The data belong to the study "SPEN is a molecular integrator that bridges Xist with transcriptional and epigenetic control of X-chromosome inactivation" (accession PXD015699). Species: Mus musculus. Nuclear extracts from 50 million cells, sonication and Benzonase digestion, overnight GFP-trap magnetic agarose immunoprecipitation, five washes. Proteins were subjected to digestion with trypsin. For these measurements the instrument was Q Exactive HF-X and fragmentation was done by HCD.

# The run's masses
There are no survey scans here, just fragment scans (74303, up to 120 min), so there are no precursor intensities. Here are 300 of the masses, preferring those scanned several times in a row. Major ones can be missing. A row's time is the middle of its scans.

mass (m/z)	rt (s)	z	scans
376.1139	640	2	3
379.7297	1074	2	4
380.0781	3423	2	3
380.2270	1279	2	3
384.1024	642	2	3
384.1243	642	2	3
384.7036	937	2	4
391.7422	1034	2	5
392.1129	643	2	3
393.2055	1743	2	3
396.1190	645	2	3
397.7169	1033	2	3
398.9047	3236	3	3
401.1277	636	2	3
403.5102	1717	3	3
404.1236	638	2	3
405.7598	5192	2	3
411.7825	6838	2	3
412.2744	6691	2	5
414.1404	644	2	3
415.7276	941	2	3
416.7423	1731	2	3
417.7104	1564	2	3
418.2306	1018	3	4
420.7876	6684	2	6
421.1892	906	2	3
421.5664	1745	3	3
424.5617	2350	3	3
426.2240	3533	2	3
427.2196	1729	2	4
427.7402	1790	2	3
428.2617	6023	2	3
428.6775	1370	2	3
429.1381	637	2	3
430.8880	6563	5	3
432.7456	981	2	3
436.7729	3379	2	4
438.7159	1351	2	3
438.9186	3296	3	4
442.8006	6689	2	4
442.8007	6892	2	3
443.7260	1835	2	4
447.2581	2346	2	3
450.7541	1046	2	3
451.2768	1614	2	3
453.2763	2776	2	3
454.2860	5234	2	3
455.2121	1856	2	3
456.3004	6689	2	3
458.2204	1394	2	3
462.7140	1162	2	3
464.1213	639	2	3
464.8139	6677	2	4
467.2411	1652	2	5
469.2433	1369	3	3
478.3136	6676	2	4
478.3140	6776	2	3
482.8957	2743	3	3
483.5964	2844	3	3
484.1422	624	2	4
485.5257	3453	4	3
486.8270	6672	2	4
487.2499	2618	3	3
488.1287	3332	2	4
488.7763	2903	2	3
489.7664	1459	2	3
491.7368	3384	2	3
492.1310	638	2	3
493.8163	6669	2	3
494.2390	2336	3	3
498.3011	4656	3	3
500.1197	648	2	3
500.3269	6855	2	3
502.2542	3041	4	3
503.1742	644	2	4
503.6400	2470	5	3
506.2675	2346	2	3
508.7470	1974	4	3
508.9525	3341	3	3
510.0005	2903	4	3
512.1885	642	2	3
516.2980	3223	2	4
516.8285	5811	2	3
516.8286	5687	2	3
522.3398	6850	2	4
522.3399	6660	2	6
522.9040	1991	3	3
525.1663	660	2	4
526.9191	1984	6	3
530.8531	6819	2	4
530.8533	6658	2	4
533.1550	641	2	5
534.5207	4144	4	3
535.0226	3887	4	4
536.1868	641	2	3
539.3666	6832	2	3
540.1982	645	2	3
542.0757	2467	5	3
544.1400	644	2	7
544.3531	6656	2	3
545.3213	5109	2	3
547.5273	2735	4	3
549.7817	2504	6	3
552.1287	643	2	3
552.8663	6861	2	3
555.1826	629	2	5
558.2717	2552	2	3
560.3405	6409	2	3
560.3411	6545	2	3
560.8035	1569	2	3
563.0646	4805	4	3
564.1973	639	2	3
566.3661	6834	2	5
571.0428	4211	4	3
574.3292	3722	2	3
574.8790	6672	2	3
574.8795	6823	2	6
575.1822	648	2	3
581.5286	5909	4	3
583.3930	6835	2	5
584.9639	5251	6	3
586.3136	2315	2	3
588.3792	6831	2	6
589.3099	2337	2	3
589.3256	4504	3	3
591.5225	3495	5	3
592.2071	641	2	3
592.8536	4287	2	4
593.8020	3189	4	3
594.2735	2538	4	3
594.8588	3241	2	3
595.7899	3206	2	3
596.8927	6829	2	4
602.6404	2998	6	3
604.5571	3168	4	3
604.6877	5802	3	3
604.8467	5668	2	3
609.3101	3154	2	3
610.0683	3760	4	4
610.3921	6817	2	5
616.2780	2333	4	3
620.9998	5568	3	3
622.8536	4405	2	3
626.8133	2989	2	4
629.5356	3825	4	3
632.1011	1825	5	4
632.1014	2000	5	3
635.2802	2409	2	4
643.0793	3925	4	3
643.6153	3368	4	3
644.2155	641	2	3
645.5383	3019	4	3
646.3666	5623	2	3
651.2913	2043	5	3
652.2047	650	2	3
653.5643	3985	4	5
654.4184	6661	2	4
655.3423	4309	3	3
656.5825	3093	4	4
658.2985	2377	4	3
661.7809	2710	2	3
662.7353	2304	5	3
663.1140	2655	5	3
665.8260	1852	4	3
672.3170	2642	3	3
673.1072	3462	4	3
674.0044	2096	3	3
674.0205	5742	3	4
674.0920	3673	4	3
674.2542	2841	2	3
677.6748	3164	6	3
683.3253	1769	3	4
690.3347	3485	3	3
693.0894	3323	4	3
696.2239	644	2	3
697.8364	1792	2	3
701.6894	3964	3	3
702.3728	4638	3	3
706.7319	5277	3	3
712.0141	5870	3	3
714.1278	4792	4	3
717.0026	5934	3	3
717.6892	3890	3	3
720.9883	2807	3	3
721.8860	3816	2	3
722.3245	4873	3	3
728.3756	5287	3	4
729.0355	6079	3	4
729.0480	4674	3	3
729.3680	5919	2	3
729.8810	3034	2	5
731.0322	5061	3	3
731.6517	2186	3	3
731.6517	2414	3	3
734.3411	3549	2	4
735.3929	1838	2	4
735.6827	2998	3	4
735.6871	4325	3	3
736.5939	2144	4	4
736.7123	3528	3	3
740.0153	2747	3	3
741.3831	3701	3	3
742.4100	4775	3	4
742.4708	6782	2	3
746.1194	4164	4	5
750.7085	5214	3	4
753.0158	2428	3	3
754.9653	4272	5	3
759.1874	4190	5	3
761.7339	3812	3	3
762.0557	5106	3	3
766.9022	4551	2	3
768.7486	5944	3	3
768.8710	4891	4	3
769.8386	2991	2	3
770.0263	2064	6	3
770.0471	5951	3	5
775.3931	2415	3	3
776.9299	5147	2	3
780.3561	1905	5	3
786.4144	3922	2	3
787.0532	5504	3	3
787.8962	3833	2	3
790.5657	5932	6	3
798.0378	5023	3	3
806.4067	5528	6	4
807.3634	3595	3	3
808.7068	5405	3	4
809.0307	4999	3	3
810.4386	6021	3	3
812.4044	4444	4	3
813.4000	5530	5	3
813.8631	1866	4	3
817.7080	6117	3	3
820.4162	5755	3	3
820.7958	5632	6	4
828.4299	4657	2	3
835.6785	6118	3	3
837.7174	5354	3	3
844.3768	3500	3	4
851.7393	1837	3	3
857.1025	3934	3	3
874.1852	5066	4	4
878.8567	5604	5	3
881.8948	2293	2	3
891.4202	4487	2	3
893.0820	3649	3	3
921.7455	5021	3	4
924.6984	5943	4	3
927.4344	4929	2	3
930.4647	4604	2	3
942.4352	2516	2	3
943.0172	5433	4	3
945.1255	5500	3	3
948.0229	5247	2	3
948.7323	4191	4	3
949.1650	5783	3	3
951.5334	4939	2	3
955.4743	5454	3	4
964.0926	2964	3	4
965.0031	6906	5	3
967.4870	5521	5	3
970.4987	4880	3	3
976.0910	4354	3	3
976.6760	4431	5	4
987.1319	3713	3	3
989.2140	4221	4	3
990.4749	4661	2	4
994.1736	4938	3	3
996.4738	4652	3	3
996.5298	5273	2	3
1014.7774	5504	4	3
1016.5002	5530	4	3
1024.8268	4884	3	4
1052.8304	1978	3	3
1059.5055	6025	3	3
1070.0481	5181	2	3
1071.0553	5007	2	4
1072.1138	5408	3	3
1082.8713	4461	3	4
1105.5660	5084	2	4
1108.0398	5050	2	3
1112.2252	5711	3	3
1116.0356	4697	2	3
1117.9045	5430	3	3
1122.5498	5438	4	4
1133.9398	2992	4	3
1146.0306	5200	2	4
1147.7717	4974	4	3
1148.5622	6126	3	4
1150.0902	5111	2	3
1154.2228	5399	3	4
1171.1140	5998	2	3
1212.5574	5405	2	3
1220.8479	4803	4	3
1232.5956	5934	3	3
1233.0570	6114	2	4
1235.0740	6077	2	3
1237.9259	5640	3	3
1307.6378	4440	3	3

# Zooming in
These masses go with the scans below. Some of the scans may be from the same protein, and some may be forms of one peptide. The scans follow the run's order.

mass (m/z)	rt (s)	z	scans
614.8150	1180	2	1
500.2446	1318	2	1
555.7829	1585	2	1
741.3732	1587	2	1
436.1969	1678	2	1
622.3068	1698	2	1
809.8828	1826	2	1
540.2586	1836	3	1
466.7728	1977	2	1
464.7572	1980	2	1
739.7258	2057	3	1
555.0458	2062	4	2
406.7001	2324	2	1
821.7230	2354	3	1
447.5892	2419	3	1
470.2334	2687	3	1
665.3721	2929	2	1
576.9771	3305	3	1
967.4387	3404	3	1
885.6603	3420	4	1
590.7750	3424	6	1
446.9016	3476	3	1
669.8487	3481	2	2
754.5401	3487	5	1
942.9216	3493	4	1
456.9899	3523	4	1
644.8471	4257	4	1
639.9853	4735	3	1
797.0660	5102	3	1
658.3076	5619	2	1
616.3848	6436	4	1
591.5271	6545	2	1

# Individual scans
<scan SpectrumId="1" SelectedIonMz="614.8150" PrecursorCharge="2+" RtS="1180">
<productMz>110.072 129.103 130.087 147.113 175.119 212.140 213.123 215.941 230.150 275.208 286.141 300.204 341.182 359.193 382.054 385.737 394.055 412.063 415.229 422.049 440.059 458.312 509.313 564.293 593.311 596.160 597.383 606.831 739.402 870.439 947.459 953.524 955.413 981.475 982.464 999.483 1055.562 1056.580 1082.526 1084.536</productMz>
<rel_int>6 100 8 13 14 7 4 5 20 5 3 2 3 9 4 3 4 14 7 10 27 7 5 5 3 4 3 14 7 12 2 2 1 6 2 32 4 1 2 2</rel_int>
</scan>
Assignments: 147.113 [y1 +K], 275.208 [y2 +K], 509.313 [y4 +SF], 739.402 [y6 +TE], 870.439 [y7 +M], 999.483 [y8 +E], 564.293 [y9^2+ +K], 230.150 [b2 +TK], 359.193 [b3 +E], 1082.526 [b9], 129.103 [y1-H2O], 130.087 [y1-NH3], 981.475 [y8-H2O], 982.464 [y8-NH3], 212.140 [b2-H2O], 213.123 [b2-NH3], 341.182 [b3-H2O]
Suggested sequence: TKEMTESFKK (prob. 99%)

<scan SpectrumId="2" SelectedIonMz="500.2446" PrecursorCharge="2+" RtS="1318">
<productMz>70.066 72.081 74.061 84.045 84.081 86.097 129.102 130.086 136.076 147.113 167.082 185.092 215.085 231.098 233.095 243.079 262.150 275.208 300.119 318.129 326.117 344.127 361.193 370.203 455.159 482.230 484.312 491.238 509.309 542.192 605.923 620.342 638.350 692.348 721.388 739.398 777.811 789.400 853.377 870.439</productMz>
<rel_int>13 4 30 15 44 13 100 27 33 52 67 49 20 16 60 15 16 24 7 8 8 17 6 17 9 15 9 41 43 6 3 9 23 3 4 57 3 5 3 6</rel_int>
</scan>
Compared with scan 1, this peptide measures about 229.14 Da lighter. The peaks in common include scan 1's y1, y2, y4, y6 and y7. Shifted by that mass: that scan's b9 to 853.377 (b7 here).
Assignments: 147.113 [y1 +K], 275.208 [y2 +K], 509.309 [y4 +SF], 638.350 [y5 +E], 739.398 [y6 +T], 370.203 [y6^2+], 870.439 [y7 +M], 853.377 [b7], 129.102 [y1-H2O], 130.086 [y1-NH3], 620.342 [y5-H2O], 721.388 [y6-H2O], 243.079 [b2-H2O], 344.127 [b3-H2O], 233.095 [a2], 491.238 [prec-H2O^2+], 231.098 [TE internal], 300.119 [TES-H2O internal], 318.129 [TES internal], 74.061 [imm. T], 84.045 [imm. E-H2O], 84.081 [imm. K-NH3]
Suggested sequence: EMTESFKK (prob. 99%)

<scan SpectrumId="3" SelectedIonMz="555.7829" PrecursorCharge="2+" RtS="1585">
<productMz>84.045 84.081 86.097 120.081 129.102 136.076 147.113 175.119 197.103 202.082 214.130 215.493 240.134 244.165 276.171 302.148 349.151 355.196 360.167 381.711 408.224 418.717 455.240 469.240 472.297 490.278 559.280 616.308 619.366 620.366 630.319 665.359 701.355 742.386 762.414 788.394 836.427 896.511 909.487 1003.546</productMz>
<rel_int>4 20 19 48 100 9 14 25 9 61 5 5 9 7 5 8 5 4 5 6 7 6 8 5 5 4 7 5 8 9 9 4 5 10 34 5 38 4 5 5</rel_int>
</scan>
Assignments: 147.113 [y1 +K], 408.224 [y3 +NF], 665.359 [y5 +EK], 762.414 [y6 +P], 381.711 [y6^2+], 909.487 [y7 +F], 455.240 [y7^2+], 202.082 [b2 +SN], 349.151 [b3 +F], 129.102 [y1-H2O], 276.171 [y2-H2O], 355.196 [PEK internal], 469.240 [PEKN internal], 616.308 [PEKNF internal], 84.045 [imm. E-H2O], 84.081 [imm. K-NH3], 120.081 [imm. F]
Suggested sequence: SNFPEKNFK (prob. 99%)

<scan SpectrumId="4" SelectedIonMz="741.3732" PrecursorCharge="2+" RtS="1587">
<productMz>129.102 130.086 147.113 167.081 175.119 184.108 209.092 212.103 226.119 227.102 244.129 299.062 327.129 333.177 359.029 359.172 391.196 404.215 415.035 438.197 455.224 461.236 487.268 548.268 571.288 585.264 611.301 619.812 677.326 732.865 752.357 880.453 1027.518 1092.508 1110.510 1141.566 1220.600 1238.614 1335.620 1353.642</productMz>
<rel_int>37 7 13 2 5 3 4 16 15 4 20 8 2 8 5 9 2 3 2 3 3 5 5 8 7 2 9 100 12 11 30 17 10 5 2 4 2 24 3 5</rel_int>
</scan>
Assignments: 147.113 [y1 +K], 333.177 [y3 +GE], 404.215 [y4 +A], 461.236 [y5 +G], 548.268 [y6 +S], 752.357 [y8 +GF], 880.453 [y9 +K], 1027.518 [y10 +F], 1141.566 [y11 +N], 571.288 [y11^2+], 1238.614 [y12 +P], 619.812 [y12^2+], 1353.642 [y13 +D], 677.326 [y13^2+], 244.129 [b2 +KD], 455.224 [b4 +PN], 129.102 [y1-H2O], 130.086 [y1-NH3], 1220.600 [y12-H2O], 611.301 [y12-NH3^2+], 226.119 [b2-H2O], 227.102 [b2-NH3], 438.197 [b4-NH3], 585.264 [b5-NH3], 732.865 [prec-NH3^2+], 184.108 [PN-CO internal], 212.103 [PN internal], 327.129 [DPN internal], 359.172 [PNF internal], 487.268 [PNFK internal]
Suggested sequence: KDPNFKGFSGAGEK (prob. 99%)

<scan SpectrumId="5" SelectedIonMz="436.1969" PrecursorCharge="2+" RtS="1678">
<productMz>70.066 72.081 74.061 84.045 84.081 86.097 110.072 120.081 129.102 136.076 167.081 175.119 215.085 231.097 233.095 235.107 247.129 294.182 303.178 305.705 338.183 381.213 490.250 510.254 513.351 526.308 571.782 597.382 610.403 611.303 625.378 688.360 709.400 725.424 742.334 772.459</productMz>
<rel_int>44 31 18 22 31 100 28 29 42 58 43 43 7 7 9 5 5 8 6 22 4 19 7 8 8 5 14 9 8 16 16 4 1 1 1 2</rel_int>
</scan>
Against scan 2, the neutral mass is about 128.10 Da lighter. Shifted by that mass: scan 2's y4 to 381.213 (y3 here), y5 to 510.254 (y4 here), y6 to 611.303 (y5 here), y7 to 742.334 (y6 here).
Assignments: 294.182 [y2 +FK], 381.213 [y3 +S], 510.254 [y4 +E], 611.303 [y5 +T], 742.334 [y6 +M], 129.102 [y1-H2O], 233.095 [a2], 74.061 [imm. T], 84.045 [imm. E-H2O], 84.081 [imm. K-NH3], 120.081 [imm. F]
Suggested sequence: EMTESFK (prob. 90%)

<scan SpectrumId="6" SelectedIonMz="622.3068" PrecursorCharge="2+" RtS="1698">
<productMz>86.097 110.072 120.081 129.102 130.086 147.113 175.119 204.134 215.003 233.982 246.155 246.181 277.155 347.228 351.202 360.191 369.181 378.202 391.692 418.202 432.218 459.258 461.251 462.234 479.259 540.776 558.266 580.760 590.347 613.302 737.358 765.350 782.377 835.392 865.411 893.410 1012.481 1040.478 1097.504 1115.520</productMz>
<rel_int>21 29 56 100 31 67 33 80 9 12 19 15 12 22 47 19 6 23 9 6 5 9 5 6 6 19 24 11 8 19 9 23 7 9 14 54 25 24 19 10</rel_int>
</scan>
Assignments: 147.113 [y1 +K], 204.134 [y2 +G], 351.202 [y3 +F], 479.259 [y4 +Q], 432.218 [b4], 765.350 [b7 +EGF], 893.410 [b8 +Q], 1040.478 [b9 +F], 1097.504 [b10 +G], 129.102 [y1-H2O], 130.086 [y1-NH3], 461.251 [y4-H2O], 462.234 [y4-NH3], 737.358 [a7], 865.411 [a8], 1012.481 [a9], 613.302 [prec-H2O^2+], 120.081 [imm. F]
Suggested sequence: STSREGFQFGK (prob. 99%)

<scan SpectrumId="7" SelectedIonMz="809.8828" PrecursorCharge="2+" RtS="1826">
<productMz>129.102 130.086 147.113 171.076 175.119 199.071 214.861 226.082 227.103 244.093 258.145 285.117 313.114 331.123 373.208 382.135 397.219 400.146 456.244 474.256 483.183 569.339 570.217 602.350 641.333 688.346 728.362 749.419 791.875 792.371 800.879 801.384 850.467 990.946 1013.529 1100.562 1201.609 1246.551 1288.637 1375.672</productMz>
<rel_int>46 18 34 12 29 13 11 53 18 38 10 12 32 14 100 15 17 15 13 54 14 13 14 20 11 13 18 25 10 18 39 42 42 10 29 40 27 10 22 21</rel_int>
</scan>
Assignments: 147.113 [y1 +K], 373.208 [y3 +PE], 474.256 [y4 +T], 602.350 [y5 +K], 749.419 [y6 +F], 850.467 [y7 +T], 1013.529 [y8 +Y], 1100.562 [y9 +S], 1201.609 [y10 +T], 1288.637 [y11 +S], 1375.672 [y12 +S], 688.346 [y12^2+], 244.093 [b2 +EN], 331.123 [b3 +S], 1246.551 [b11], 129.102 [y1-H2O], 130.086 [y1-NH3], 258.145 [y2-H2O], 456.244 [y4-H2O], 226.082 [b2-H2O], 313.114 [b3-H2O], 400.146 [b4-H2O], 800.879 [prec-H2O^2+], 227.103 [PE internal], 801.384 [prec-H2O^2+ 13C]
Suggested sequence: ENSSTSYTFKTPEK (prob. 99%)

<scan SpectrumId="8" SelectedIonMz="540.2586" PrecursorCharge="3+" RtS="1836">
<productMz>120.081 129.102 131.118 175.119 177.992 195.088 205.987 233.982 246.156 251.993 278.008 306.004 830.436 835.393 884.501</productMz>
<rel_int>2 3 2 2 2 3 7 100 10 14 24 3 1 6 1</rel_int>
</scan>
Assignments: 129.102 [y1-H2O], 120.081 [imm. F]
Suggested sequence: ENSSTSYTFKTPEK (prob. 60%); else something else (prob. 40%)

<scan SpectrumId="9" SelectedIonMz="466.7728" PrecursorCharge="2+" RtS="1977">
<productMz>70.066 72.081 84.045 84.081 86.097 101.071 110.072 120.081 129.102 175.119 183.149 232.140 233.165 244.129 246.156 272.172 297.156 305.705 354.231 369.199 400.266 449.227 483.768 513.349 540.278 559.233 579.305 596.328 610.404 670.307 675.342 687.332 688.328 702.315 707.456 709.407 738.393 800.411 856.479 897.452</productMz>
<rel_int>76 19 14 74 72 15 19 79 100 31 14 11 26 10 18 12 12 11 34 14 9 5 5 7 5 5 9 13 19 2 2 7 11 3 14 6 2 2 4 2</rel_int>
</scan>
Assignments: none
Suggested sequence: not identified
Part of the spectrum fits: KDPAQFLQVHGR [z=3] - 175.119 [y1], 232.140 [y2], 244.129 [b2], 369.199 [y3], 540.278 [b5], 596.328 [y5], 709.407 [y6], 856.479 [y7]

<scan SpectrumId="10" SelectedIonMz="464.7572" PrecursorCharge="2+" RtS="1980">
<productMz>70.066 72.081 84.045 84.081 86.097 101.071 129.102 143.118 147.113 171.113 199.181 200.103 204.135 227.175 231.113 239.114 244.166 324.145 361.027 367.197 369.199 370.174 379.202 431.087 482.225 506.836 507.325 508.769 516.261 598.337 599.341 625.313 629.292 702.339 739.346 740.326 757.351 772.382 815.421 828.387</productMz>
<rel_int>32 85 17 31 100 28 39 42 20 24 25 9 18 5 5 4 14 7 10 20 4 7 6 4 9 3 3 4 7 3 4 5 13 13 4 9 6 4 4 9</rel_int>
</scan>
Assignments: 147.113 [y1 +K], 379.202 [y3 +TM], 516.261 [y4 +H], 702.339 [y5 +W], 815.421 [y6 +L], 227.175 [b2 +IL], 129.102 [y1-H2O], 199.181 [a2], 84.081 [imm. K-NH3], 86.097 [imm. L/I]
Suggested sequence: ILWHTMK (prob. 99%)

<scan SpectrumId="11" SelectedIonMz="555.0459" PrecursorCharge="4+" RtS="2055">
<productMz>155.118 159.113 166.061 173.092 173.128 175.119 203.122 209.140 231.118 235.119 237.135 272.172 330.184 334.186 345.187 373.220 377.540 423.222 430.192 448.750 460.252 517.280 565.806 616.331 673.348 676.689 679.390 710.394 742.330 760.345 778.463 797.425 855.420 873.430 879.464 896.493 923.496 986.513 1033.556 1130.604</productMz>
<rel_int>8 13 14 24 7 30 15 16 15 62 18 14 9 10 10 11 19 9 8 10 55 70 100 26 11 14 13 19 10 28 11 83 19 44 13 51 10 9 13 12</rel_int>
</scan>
Assignments: 175.119 [y1 +R], 272.172 [y2 +P], 373.220 [y3 +T], 460.252 [y4 +S], 710.394 [y6 +HL], 797.425 [y7 +S], 896.493 [y8 +V], 448.750 [y8^2+], 1033.556 [y9 +H], 517.280 [y9^2+], 345.187 [y9^3+], 1130.604 [y10 +P], 565.806 [y10^2+], 377.540 [y10^3+], 616.331 [y11^2+ +T], 173.092 [b2 +TA], 430.192 [b4 +QE], 760.345 [b7 +KDS], 873.430 [b8 +L], 986.513 [b9 +I], 879.464 [b16^2+], 742.330 [b7-H2O], 855.420 [b8-H2O], 209.140 [HV-CO internal], 235.119 [PH internal], 237.135 [HV internal], 334.186 [PHV internal]
Suggested sequence: TAQEKDSLITPHVSHLSTPR (prob. 99%)

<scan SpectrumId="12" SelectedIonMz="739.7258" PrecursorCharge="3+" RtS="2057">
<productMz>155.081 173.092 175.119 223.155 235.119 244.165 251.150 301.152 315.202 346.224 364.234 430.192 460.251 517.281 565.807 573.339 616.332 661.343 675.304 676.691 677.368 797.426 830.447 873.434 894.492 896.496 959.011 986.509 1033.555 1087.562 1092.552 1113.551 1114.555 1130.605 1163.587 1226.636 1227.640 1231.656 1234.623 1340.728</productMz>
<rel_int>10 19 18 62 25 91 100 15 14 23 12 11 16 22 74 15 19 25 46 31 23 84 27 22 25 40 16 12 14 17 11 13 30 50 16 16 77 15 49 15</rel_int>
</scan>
Same neutral mass as scan 11, in a different charge state and at about the same time. Recurring here: scan 11's y4, y7, y8, y9, y9^2+, y10, y10^2+ and y11^2+.
Assignments: 175.119 [y1 +R], 460.251 [y4 +STP], 573.339 [y5 +L], 797.426 [y7 +SH], 896.496 [y8 +V], 1033.555 [y9 +H], 517.281 [y9^2+], 1130.605 [y10 +P], 565.807 [y10^2+], 1231.656 [y11 +T], 616.332 [y11^2+], 830.447 [y15^2+], 894.492 [y16^2+ +K], 959.011 [y17^2+ +E], 173.092 [b2 +TA], 301.152 [b3 +Q], 430.192 [b4 +E], 873.434 [b8], 986.509 [b9 +I], 1087.562 [b10 +T], 661.343 [b12^2+ +PH], 155.081 [b2-H2O], 235.119 [PH internal]
Suggested sequence: TAQEKDSLITPHVSHLSTPR (prob. 99%)
Likely interfering peptide: HLLNQAVGEEAAPK [z=2] - 244.165 [y2], 251.150 [b2], 315.202 [y3], 364.234 [b3], 1113.551 [y11], 1226.636 [y12]

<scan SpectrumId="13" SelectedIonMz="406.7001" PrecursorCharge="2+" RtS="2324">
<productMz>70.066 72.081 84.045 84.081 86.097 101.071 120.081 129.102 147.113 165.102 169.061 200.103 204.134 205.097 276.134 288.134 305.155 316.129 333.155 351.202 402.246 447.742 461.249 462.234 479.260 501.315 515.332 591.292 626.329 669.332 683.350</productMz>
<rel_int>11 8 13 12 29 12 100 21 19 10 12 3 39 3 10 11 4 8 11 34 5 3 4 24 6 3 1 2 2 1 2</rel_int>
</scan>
Compared with scan 6, the neutral mass is about 431.21 Da lighter. The peaks in common include scan 6's y1, y2, y3 and y4.
Assignments: 147.113 [y1 +K], 204.134 [y2 +G], 351.202 [y3 +F], 479.260 [y4 +Q], 626.329 [y5 +F], 683.350 [y6 +G], 129.102 [y1-H2O], 461.249 [y4-H2O], 462.234 [y4-NH3], 305.155 [y5-NH3^2+], 169.061 [b2-H2O], 316.129 [b3-H2O], 205.097 [GF internal], 276.134 [FQ internal], 333.155 [GFQ internal], 84.045 [imm. E-H2O], 84.081 [imm. K-NH3], 101.071 [imm. Q], 120.081 [imm. F]
Suggested sequence: EGFQFGK (prob. 99%)

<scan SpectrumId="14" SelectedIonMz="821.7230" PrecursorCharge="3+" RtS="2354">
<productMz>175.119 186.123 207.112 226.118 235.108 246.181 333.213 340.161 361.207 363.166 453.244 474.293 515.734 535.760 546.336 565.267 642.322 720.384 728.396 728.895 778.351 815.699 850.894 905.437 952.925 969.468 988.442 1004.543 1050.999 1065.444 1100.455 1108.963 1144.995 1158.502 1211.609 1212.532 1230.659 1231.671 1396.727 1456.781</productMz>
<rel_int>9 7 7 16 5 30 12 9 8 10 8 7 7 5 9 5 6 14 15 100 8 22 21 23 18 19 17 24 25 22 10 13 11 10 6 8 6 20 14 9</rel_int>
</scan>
Assignments: 175.119 [y1 +R], 905.437 [y15^2+], 969.468 [y16^2+ +Q], 1050.999 [y17^2+ +Y], 235.108 [b2 +YA], 363.166 [b3 +Q], 207.112 [a2]
Suggested sequence: YAQYQASSFQESLREENEKR (prob. 90%)

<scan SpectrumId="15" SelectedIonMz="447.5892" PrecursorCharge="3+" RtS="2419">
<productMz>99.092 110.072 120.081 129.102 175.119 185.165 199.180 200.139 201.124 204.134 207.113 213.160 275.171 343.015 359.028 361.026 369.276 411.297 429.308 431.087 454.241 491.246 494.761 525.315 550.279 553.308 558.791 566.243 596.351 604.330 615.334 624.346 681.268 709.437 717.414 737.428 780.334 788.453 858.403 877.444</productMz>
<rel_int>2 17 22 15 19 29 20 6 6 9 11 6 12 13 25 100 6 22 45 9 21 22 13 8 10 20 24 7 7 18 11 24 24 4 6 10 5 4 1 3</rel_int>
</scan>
Assignments: 204.134 [y2 +GK], 275.171 [y3 +A], 491.246 [y5 +SE], 604.330 [y6 +L], 717.414 [y7 +L], 788.453 [y8 +A], 454.241 [b4], 553.308 [b5 +V], 624.346 [b6 +A], 737.428 [b7 +L], 129.102 [y1-H2O], 525.315 [a5], 596.351 [a6], 709.437 [a7]
Suggested sequence: REPAVALLSEAGK (prob. 75%); else something else (prob. 25%)

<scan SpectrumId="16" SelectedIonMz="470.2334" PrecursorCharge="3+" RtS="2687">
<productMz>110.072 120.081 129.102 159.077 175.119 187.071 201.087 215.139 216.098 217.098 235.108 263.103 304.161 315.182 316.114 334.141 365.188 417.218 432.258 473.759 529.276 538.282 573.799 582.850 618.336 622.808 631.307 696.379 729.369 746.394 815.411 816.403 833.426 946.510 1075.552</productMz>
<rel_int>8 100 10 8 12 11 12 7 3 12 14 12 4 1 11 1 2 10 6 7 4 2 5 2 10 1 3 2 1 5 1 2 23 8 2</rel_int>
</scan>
Assignments: 175.119 [y1 +R], 304.161 [y2 +E], 432.258 [y3 +K], 618.336 [y4 +W], 746.394 [y5 +Q], 833.426 [y6 +S], 417.218 [y6^2+], 946.510 [y7 +I], 473.759 [y7^2+], 1075.552 [y8 +E], 538.282 [y8^2+], 573.799 [y9^2+ +A], 631.307 [y10^2+ +D], 263.103 [b2 +FD], 334.141 [b3 +A], 729.369 [y5-NH3], 365.188 [y5-NH3^2+], 815.411 [y6-H2O], 816.403 [y6-NH3], 529.276 [y8-H2O^2+], 235.108 [a2], 159.077 [DA-CO internal], 187.071 [DA internal], 201.087 [AE internal], 216.098 [SQ internal], 315.182 [WK internal], 316.114 [DAE internal], 120.081 [imm. F]
Suggested sequence: FDAEISQWKER (prob. 99%)

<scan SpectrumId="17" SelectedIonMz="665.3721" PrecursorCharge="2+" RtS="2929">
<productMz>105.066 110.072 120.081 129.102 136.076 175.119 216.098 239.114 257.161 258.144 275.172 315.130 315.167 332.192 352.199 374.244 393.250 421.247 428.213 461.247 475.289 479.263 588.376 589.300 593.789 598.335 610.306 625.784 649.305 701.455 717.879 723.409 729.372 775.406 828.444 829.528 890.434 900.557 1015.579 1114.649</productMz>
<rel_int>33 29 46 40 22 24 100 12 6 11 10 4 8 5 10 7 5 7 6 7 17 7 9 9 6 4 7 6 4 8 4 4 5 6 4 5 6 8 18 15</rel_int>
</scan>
Assignments: 275.172 [y2 +QK], 374.244 [y3 +V], 475.289 [y4 +T], 588.376 [y5 +L], 701.455 [y6 +L], 829.528 [y7 +Q], 900.557 [y8 +A], 1015.579 [y9 +D], 1114.649 [y10 +V], 216.098 [b2 +SQ], 315.167 [b3 +V], 129.102 [y1-H2O], 257.161 [y2-H2O], 258.144 [y2-NH3], 315.130 [DAQ internal], 428.213 [DAQL internal]
Suggested sequence: SQVDAQLLTVQK (prob. 99%)
Likely interfering peptide: KNGVQAMVEFDSVQSAQR [z=3] - 175.119 [y1], 461.247 [y4], 598.335 [b6], 729.372 [b7], 775.406 [y7], 828.444 [b8], 890.434 [y8]

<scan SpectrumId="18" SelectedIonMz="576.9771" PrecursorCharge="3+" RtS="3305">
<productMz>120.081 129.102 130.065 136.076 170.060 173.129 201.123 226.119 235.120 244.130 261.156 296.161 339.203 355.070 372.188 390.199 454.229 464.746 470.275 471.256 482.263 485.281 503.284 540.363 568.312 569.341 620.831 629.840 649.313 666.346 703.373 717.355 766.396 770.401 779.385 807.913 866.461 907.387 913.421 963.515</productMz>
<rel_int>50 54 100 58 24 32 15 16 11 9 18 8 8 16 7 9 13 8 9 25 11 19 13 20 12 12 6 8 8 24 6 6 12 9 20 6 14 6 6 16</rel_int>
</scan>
Assignments: 261.156 [y2 +NK], 390.199 [y3 +E], 503.284 [y4 +L], 666.346 [y5 +Y], 866.461 [y7 +SI], 963.515 [y8 +P], 482.263 [y8^2+], 629.840 [y11^2+ +PPT], 244.130 [b2 +DK], 471.256 [b4 +LN], 568.312 [b5 +P], 129.102 [y1-H2O], 372.188 [y3-H2O], 649.313 [y5-NH3], 620.831 [y11-H2O^2+], 226.119 [b2-H2O], 339.203 [b3-H2O], 454.229 [b4-NH3], 173.129 [SI-CO internal], 201.123 [SI internal], 296.161 [PPT internal], 136.076 [imm. Y]
Suggested sequence: DKLNPPTPSIYLENK (prob. 99%)

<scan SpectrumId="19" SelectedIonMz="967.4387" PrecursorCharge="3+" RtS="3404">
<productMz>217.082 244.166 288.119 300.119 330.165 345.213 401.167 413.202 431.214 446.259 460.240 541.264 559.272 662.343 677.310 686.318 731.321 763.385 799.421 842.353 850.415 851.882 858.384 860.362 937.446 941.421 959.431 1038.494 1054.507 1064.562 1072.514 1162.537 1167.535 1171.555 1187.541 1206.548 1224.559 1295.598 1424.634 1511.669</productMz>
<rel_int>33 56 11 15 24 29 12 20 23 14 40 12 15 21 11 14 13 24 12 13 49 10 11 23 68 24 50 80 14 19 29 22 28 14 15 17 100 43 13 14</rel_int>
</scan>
Assignments: 244.166 [y2 +PK], 345.213 [y3 +T], 446.259 [y4 +T], 763.385 [y7 +TSE], 850.415 [y8 +S], 937.446 [y9 +S], 1038.494 [y10 +T], 1167.535 [y11 +E], 1224.559 [y12 +G], 1295.598 [y13 +A], 1424.634 [y14 +E], 1511.669 [y15 +S], 217.082 [b2 +TD], 330.165 [b3 +L], 431.214 [b4 +T], 559.272 [b5 +Q], 731.321 [b7 +GD], 860.362 [b8 +E], 959.431 [b9 +V], 1072.514 [b10 +I], 1187.541 [b11 +D], 1206.548 [y12-H2O], 413.202 [b4-H2O], 541.264 [b5-H2O], 842.353 [b8-H2O], 941.421 [b9-H2O], 1054.507 [b10-H2O], 288.119 [SEA internal], 401.167 [GDEV internal]
Suggested sequence: TDLTQGDEVIDTTSEAGETSSTSETTPK (prob. 99%)

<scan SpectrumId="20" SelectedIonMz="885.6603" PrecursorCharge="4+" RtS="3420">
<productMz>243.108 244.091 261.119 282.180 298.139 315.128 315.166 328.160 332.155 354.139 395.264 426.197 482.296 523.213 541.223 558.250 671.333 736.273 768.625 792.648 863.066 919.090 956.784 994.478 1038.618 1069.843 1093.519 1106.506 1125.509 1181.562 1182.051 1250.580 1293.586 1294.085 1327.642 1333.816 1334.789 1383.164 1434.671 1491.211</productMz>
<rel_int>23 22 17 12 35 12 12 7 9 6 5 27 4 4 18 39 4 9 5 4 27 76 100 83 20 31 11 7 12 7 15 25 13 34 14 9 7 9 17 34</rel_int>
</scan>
Assignments: 1038.618 [y9], 354.139 [b3 +SHE], 736.273 [b21^3+], 768.625 [b22^3+ +P]
Suggested sequence: SHETDGGSAHGDEEDDGPHFEPVVPLPDKIEVK (prob. 60%); else something else (prob. 40%)
Likely interfering peptide: AQQGPSSQGKPAYFREEEEEIHSPALLPEAQN [z=4] - 261.119 [y2], 328.160 [b3], 332.155 [y3], 558.250 [y5], 671.333 [y6]

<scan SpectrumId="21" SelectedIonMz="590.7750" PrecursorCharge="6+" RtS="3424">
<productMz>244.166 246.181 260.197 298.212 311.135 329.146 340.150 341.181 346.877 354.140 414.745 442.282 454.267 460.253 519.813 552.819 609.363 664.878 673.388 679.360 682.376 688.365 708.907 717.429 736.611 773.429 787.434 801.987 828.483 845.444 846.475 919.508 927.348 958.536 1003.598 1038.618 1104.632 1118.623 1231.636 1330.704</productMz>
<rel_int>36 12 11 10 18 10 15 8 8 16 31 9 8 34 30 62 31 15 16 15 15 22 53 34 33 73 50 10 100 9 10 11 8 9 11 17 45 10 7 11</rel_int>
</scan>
Assignments: 246.181 [y2 +VK], 828.483 [y7], 414.745 [y7^2+], 1038.618 [y9 +PL], 519.813 [y9^2+], 346.877 [y9^3+], 354.140 [b3 +SHE], 341.181 [PDK internal], 454.267 [LPDK internal], 682.376 [PDKIEV internal]
Suggested sequence: SHETDGGSAHGDEEDDGPHFEPVVPLPDKIEVK (prob. 60%); else something else (prob. 40%)

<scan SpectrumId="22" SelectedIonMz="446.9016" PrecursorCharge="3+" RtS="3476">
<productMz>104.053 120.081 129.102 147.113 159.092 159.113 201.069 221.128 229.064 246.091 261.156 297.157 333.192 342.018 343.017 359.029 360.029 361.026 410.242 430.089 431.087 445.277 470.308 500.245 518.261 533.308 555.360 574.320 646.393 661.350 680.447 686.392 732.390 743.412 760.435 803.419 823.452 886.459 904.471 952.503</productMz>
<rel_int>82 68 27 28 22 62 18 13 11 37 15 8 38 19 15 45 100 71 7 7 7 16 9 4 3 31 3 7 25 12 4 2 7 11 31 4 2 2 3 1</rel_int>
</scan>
Assignments: 147.113 [y1 +K], 261.156 [y2 +N], 445.277 [y4 +LA], 574.320 [y5 +E], 661.350 [y6 +S], 732.390 [y7 +A], 803.419 [y8 +A], 904.471 [y9 +T], 129.102 [y1-H2O], 886.459 [y9-H2O], 518.261 [b5-H2O], 159.113 [a2], 120.081 [imm. F]
Suggested sequence: SVFTTAASELANK (prob. 99%)

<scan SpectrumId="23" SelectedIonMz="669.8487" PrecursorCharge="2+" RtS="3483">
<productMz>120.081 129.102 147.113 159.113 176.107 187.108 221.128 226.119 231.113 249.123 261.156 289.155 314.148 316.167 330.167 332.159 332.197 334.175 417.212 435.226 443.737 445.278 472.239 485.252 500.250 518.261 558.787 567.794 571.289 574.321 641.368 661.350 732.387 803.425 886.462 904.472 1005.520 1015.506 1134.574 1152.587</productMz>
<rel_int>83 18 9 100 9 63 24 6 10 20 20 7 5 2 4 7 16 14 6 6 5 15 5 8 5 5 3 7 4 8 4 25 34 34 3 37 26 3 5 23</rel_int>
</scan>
The same neutral mass as scan 22, in a different charge state and at about the same time. Shared peaks include scan 22's y1, y2, y4, y5, y6, y7, y8 and y9.
Assignments: 147.113 [y1 +K], 261.156 [y2 +N], 445.278 [y4 +LA], 574.321 [y5 +E], 661.350 [y6 +S], 732.387 [y7 +A], 803.425 [y8 +A], 904.472 [y9 +T], 1005.520 [y10 +T], 1152.587 [y11 +F], 187.108 [b2 +SV], 334.175 [b3 +F], 435.226 [b4 +T], 129.102 [y1-H2O], 886.462 [y9-H2O], 443.737 [y9-H2O^2+], 1134.574 [y11-H2O], 567.794 [y11-H2O^2+], 316.167 [b3-H2O], 417.212 [b4-H2O], 518.261 [b5-H2O], 159.113 [a2], 221.128 [FT-CO internal], 231.113 [FT-H2O internal], 249.123 [FT internal], 330.167 [SEL internal], 120.081 [imm. F]
Suggested sequence: SVFTTAASELANK (prob. 99%)

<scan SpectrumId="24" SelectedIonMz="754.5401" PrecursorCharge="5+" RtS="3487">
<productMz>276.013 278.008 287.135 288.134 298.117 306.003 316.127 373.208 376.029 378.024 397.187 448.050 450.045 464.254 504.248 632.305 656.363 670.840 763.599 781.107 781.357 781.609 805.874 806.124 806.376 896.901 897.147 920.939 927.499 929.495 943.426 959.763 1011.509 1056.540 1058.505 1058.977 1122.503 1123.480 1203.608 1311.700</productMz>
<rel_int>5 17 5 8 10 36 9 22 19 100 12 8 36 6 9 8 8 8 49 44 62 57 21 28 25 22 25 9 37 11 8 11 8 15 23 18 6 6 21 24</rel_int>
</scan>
Assignments: 373.208 [y3 +PEK], 504.248 [y4 +M], 632.305 [y5 +Q], 927.499 [y8 +PVV], 464.254 [y8^2+], 1056.540 [y9 +E], 1203.608 [y10 +F], 670.840 [y11^2+ +H], 943.426 [y16^2+], 287.135 [b3 +ANT]
Suggested sequence: ANTSSDLEKDDDAYKTEDSDDIHFEPVVQMPEK (prob. 90%)

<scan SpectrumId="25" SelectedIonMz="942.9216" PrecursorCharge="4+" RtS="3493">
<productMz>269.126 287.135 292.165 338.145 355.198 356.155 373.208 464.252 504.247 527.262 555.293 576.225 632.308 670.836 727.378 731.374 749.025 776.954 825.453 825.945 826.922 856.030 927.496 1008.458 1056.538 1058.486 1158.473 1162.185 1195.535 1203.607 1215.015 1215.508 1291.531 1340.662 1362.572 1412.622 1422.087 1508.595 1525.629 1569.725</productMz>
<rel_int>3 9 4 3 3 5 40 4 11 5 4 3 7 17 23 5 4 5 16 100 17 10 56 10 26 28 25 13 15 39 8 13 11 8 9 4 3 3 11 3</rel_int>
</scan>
Same neutral mass as scan 24, in a different charge state and at about the same time. Shared peaks include scan 24's y3, y4, y5, y8, y8^2+, y9, y10 and y11^2+.
Assignments: 373.208 [y3 +PEK], 504.247 [y4 +M], 632.308 [y5 +Q], 731.374 [y6 +V], 927.496 [y8 +PV], 464.252 [y8^2+], 1056.538 [y9 +E], 1203.607 [y10 +F], 1340.662 [y11 +H], 670.836 [y11^2+], 727.378 [y12^2+ +I], 1058.486 [y18^2+], 287.135 [b3 +ANT], 576.225 [b6 +SSD], 1291.531 [b12], 1362.572 [b13 +A], 1525.629 [b14 +Y], 1158.473 [b21^2+], 1215.015 [b22^2+ +I], 856.030 [b23^3+ +H], 355.198 [y3-H2O], 1195.535 [y20-NH3^2+], 269.126 [b3-H2O], 356.155 [b4-H2O], 1508.595 [b14-NH3], 292.165 [YK internal], 527.262 [IHFE internal], 555.293 [PVVQM internal], 1215.508 [b22^2+ 13C]
Suggested sequence: ANTSSDLEKDDDAYKTEDSDDIHFEPVVQMPEK (prob. 90%)

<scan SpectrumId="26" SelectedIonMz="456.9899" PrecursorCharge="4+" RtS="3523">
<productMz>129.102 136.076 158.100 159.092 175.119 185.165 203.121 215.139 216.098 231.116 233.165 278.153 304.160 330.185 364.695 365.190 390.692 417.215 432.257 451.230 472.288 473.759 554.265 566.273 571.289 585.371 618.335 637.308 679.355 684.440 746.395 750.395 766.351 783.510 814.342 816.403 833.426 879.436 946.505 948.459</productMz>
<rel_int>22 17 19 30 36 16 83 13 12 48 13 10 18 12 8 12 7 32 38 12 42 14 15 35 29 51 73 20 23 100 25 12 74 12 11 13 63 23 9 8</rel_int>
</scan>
Against scan 16, the neutral mass is about 416.25 Da heavier. The peaks in common include that scan's y2, y3, y4, y5, y6, y6^2+, y7 and y7^2+. Shifted by that mass: scan 16's b2 to 679.355 (b5 here), b3 to 750.395 (b6 here).
Assignments: 175.119 [y1 +R], 304.160 [y2 +E], 432.257 [y3 +K], 618.335 [y4 +W], 746.395 [y5 +Q], 833.426 [y6 +S], 417.215 [y6^2+], 946.505 [y7 +I], 473.759 [y7^2+], 571.289 [y13^3+], 679.355 [b5], 750.395 [b6 +A], 879.436 [b7 +E], 364.695 [y5-H2O^2+], 365.190 [y5-NH3^2+], 816.403 [y6-NH3], 233.165 [a2], 216.098 [SQ internal], 566.273 [FRFD internal], 159.092 [imm. W]
Suggested sequence: LFRFDAEISQWKER (prob. 99%)
Likely interfering peptide: MVVLSLPR [z=2] - 231.116 [b2], 330.185 [b3], 472.288 [y4], 585.371 [y5], 684.440 [y6], 783.510 [y7]

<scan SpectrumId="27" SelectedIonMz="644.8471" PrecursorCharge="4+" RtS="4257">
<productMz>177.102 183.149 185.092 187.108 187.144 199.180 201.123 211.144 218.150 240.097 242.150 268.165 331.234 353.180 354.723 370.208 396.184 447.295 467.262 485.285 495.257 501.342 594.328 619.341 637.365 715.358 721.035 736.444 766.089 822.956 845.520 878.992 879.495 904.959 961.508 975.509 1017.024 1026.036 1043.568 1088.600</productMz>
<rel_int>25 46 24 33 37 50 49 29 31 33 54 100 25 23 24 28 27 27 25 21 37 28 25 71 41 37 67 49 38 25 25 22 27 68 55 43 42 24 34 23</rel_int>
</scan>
Assignments: 447.295 [y4], 619.341 [y6 +GD], 845.520 [y8 +LL], 904.959 [y16^2+], 961.508 [y17^2+ +L], 1017.024 [y18-NH3^2+], 268.165 [b3-H2O], 637.365 [b6-H2O], 370.208 [LQQ internal]
Suggested sequence: ATILQQLGWMHHTVDLLGDKATK (prob. 60%); else something else (prob. 40%)

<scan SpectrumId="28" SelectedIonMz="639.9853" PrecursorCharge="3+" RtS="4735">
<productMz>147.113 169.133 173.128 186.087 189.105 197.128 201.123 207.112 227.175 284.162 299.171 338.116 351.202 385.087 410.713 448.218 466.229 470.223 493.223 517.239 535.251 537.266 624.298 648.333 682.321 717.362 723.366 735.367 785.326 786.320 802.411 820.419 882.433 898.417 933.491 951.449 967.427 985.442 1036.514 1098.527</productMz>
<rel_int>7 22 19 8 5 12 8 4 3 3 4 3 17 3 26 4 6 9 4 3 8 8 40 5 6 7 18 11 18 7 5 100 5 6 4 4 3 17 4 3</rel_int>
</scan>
Assignments: 147.113 [y1 +K], 351.202 [y3 +GF], 466.229 [y4 +D], 537.266 [y5 +A], 624.298 [y6 +S], 723.366 [y7 +V], 820.419 [y8 +P], 410.713 [y8^2+], 1036.514 [y10 +CI], 201.123 [b2 +SI], 648.333 [b6], 735.367 [b7 +S], 882.433 [b8 +F], 985.442 [b9 +C], 493.223 [b9^2+], 1098.527 [b10 +I], 448.218 [y4-H2O], 802.411 [y8-H2O], 717.362 [b7-H2O], 967.427 [b9-H2O], 173.128 [a2], 169.133 [PV-CO internal], 197.128 [PV internal], 284.162 [PVS internal], 338.116 [SFC internal], 470.223 [PVSAD internal]
Suggested sequence: SIKDGFSFCIPVSADGFK (prob. 99%)

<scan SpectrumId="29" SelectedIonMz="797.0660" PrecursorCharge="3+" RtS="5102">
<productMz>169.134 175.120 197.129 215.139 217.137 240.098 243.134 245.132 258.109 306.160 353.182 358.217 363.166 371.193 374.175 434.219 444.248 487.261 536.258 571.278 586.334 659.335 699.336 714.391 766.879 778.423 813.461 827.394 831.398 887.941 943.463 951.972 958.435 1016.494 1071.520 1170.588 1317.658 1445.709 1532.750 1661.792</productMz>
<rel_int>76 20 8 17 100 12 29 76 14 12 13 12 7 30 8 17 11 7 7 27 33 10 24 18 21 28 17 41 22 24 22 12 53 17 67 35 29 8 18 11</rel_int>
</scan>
Assignments: 175.120 [y1 +R], 306.160 [y2 +M], 434.219 [y3 +Q], 571.278 [y4 +H], 699.336 [y5 +Q], 827.394 [y6 +Q], 958.435 [y7 +M], 1071.520 [y8 +L], 1170.588 [y9 +V], 1317.658 [y10 +F], 659.335 [y10^2+], 1445.709 [y11 +Q], 1532.750 [y12 +S], 766.879 [y12^2+], 1661.792 [y13 +E], 831.398 [y13^2+], 887.941 [y14^2+ +L], 951.972 [y15^2+ +Q], 1016.494 [y16^2+ +E], 245.132 [b2 +LM], 358.217 [b3 +L], 487.261 [b4 +E], 943.463 [y15-NH3^2+], 217.137 [a2], 215.139 [LE-CO internal], 240.098 [EQ-H2O internal], 243.134 [LE internal], 258.109 [EQ internal], 353.182 [LEQ-H2O internal], 363.166 [SQF internal], 371.193 [LEQ internal], 374.175 [MLE internal]
Suggested sequence: LMLEQLESQFVLMQQHQMR (prob. 99%)

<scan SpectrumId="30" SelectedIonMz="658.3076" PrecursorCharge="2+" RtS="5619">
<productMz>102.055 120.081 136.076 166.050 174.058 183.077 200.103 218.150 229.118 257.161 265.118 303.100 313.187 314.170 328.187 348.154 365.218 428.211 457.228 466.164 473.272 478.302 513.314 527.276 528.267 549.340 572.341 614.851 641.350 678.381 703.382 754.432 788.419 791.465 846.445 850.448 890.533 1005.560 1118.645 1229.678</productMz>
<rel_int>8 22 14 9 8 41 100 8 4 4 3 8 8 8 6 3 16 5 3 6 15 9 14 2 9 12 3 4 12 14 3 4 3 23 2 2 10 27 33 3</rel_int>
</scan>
Assignments: 473.272 [y4], 572.341 [y5 +V], 703.382 [y6 +M], 850.448 [y7 +F], 174.058 [b1 +(+42.01)-M], 303.100 [b2 +E], 466.164 [b3 +Y], 257.161 [y2-H2O], 102.055 [imm. E], 120.081 [imm. F], 136.076 [imm. Y]
Suggested sequence: (+42.01)-MEYFMVPTQK (prob. 99%)

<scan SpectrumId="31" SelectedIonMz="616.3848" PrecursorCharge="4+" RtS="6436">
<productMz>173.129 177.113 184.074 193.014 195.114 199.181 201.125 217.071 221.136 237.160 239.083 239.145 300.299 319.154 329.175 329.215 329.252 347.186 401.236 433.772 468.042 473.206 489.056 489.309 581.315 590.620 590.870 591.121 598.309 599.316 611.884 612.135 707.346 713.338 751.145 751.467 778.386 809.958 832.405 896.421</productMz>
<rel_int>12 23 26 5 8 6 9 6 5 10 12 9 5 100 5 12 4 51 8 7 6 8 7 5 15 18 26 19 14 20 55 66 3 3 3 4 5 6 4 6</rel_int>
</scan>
Assignments: none
Suggested sequence: no peptide assigned

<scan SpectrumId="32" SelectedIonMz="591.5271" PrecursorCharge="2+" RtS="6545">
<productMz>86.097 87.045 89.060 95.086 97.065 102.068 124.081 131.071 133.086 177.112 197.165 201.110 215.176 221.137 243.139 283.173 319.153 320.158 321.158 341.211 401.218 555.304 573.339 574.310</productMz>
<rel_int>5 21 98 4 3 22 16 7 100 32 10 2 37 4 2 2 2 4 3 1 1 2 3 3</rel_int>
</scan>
Assignments: none
Suggested sequence: no peptide assigned

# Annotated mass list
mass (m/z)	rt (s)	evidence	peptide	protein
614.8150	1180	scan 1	TKEMTESFKK	Ranbp2
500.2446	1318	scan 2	EMTESFKK	Ranbp2
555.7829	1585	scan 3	SNFPEKNFK	Ranbp2
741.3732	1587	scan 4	KDPNFKGFSGAGEK	Ranbp2
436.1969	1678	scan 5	EMTESFK	Ranbp2
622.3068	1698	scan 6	STSREGFQFGK	Ranbp2
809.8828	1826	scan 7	ENSSTSYTFKTPEK	Ranbp2
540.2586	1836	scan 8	ENSSTSYTFKTPEK (uncertain)	Ranbp2, if the peptide is right
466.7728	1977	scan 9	unknown	-
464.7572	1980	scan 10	ILWHTMK	Ranbp2
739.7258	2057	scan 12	TAQEKDSLITPHVSHLSTPR	Ranbp2
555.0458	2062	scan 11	TAQEKDSLITPHVSHLSTPR	Ranbp2
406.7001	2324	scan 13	EGFQFGK	Ranbp2
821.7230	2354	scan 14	YAQYQASSFQESLREENEKR	Kdm6a
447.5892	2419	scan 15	REPAVALLSEAGK (uncertain)	-
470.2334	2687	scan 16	FDAEISQWKER	Ranbp2
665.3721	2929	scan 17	SQVDAQLLTVQK	Rnf40
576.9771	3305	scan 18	DKLNPPTPSIYLENK	Kdm6a
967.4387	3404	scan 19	TDLTQGDEVIDTTSEAGETSSTSETTPK	Ranbp2
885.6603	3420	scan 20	SHETDGGSAHGDEEDDGPHFEPVVPLPDKIEVK (uncertain)	Ranbp2, if the peptide is right
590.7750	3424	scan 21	SHETDGGSAHGDEEDDGPHFEPVVPLPDKIEVK (uncertain)	Ranbp2, if the peptide is right
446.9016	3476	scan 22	SVFTTAASELANK	Ranbp2
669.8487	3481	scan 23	SVFTTAASELANK	Ranbp2
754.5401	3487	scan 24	ANTSSDLEKDDDAYKTEDSDDIHFEPVVQMPEK	Ranbp2
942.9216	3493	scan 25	ANTSSDLEKDDDAYKTEDSDDIHFEPVVQMPEK	Ranbp2
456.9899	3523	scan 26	LFRFDAEISQWKER	Ranbp2
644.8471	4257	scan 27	ATILQQLGWMHHTVDLLGDKATK (uncertain)	Kdm6a, if the peptide is right
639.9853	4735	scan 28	SIKDGFSFCIPVSADGFK	Ranbp2
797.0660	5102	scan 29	LMLEQLESQFVLMQQHQMR	Kdm6a
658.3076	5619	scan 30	(+42.01)-MEYFMVPTQK	Tfap4
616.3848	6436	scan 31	unknown	-
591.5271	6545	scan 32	unknown	-

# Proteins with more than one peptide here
- Scans 1, 2, 3, 4, 5, 6, 7, 10, 11, 12, 13, 16, 19, 22, 23, 24, 25, 26 and 28: 16 peptides of E3 SUMO-protein ligase RanBP2 (Ranbp2, Q9ERU9). These scans cover residues 1134-1146, 1678-1686, 1719-1736, 1790-1814, 1827-1859, 1879-1892, 2278-2297, 2317-2344, 2440-2453, 2789-2795 and 2855-2864 of its 3053 residues. Scans 8, 20 and 21 may belong here too.
- Scans 14, 18 and 29: 3 peptides of Lysine-specific demethylase 6A (Kdm6a, O70546). These scans cover residues 493-511, 934-948 and 1035-1054 of its 1401 residues. Scan 27 may belong here too.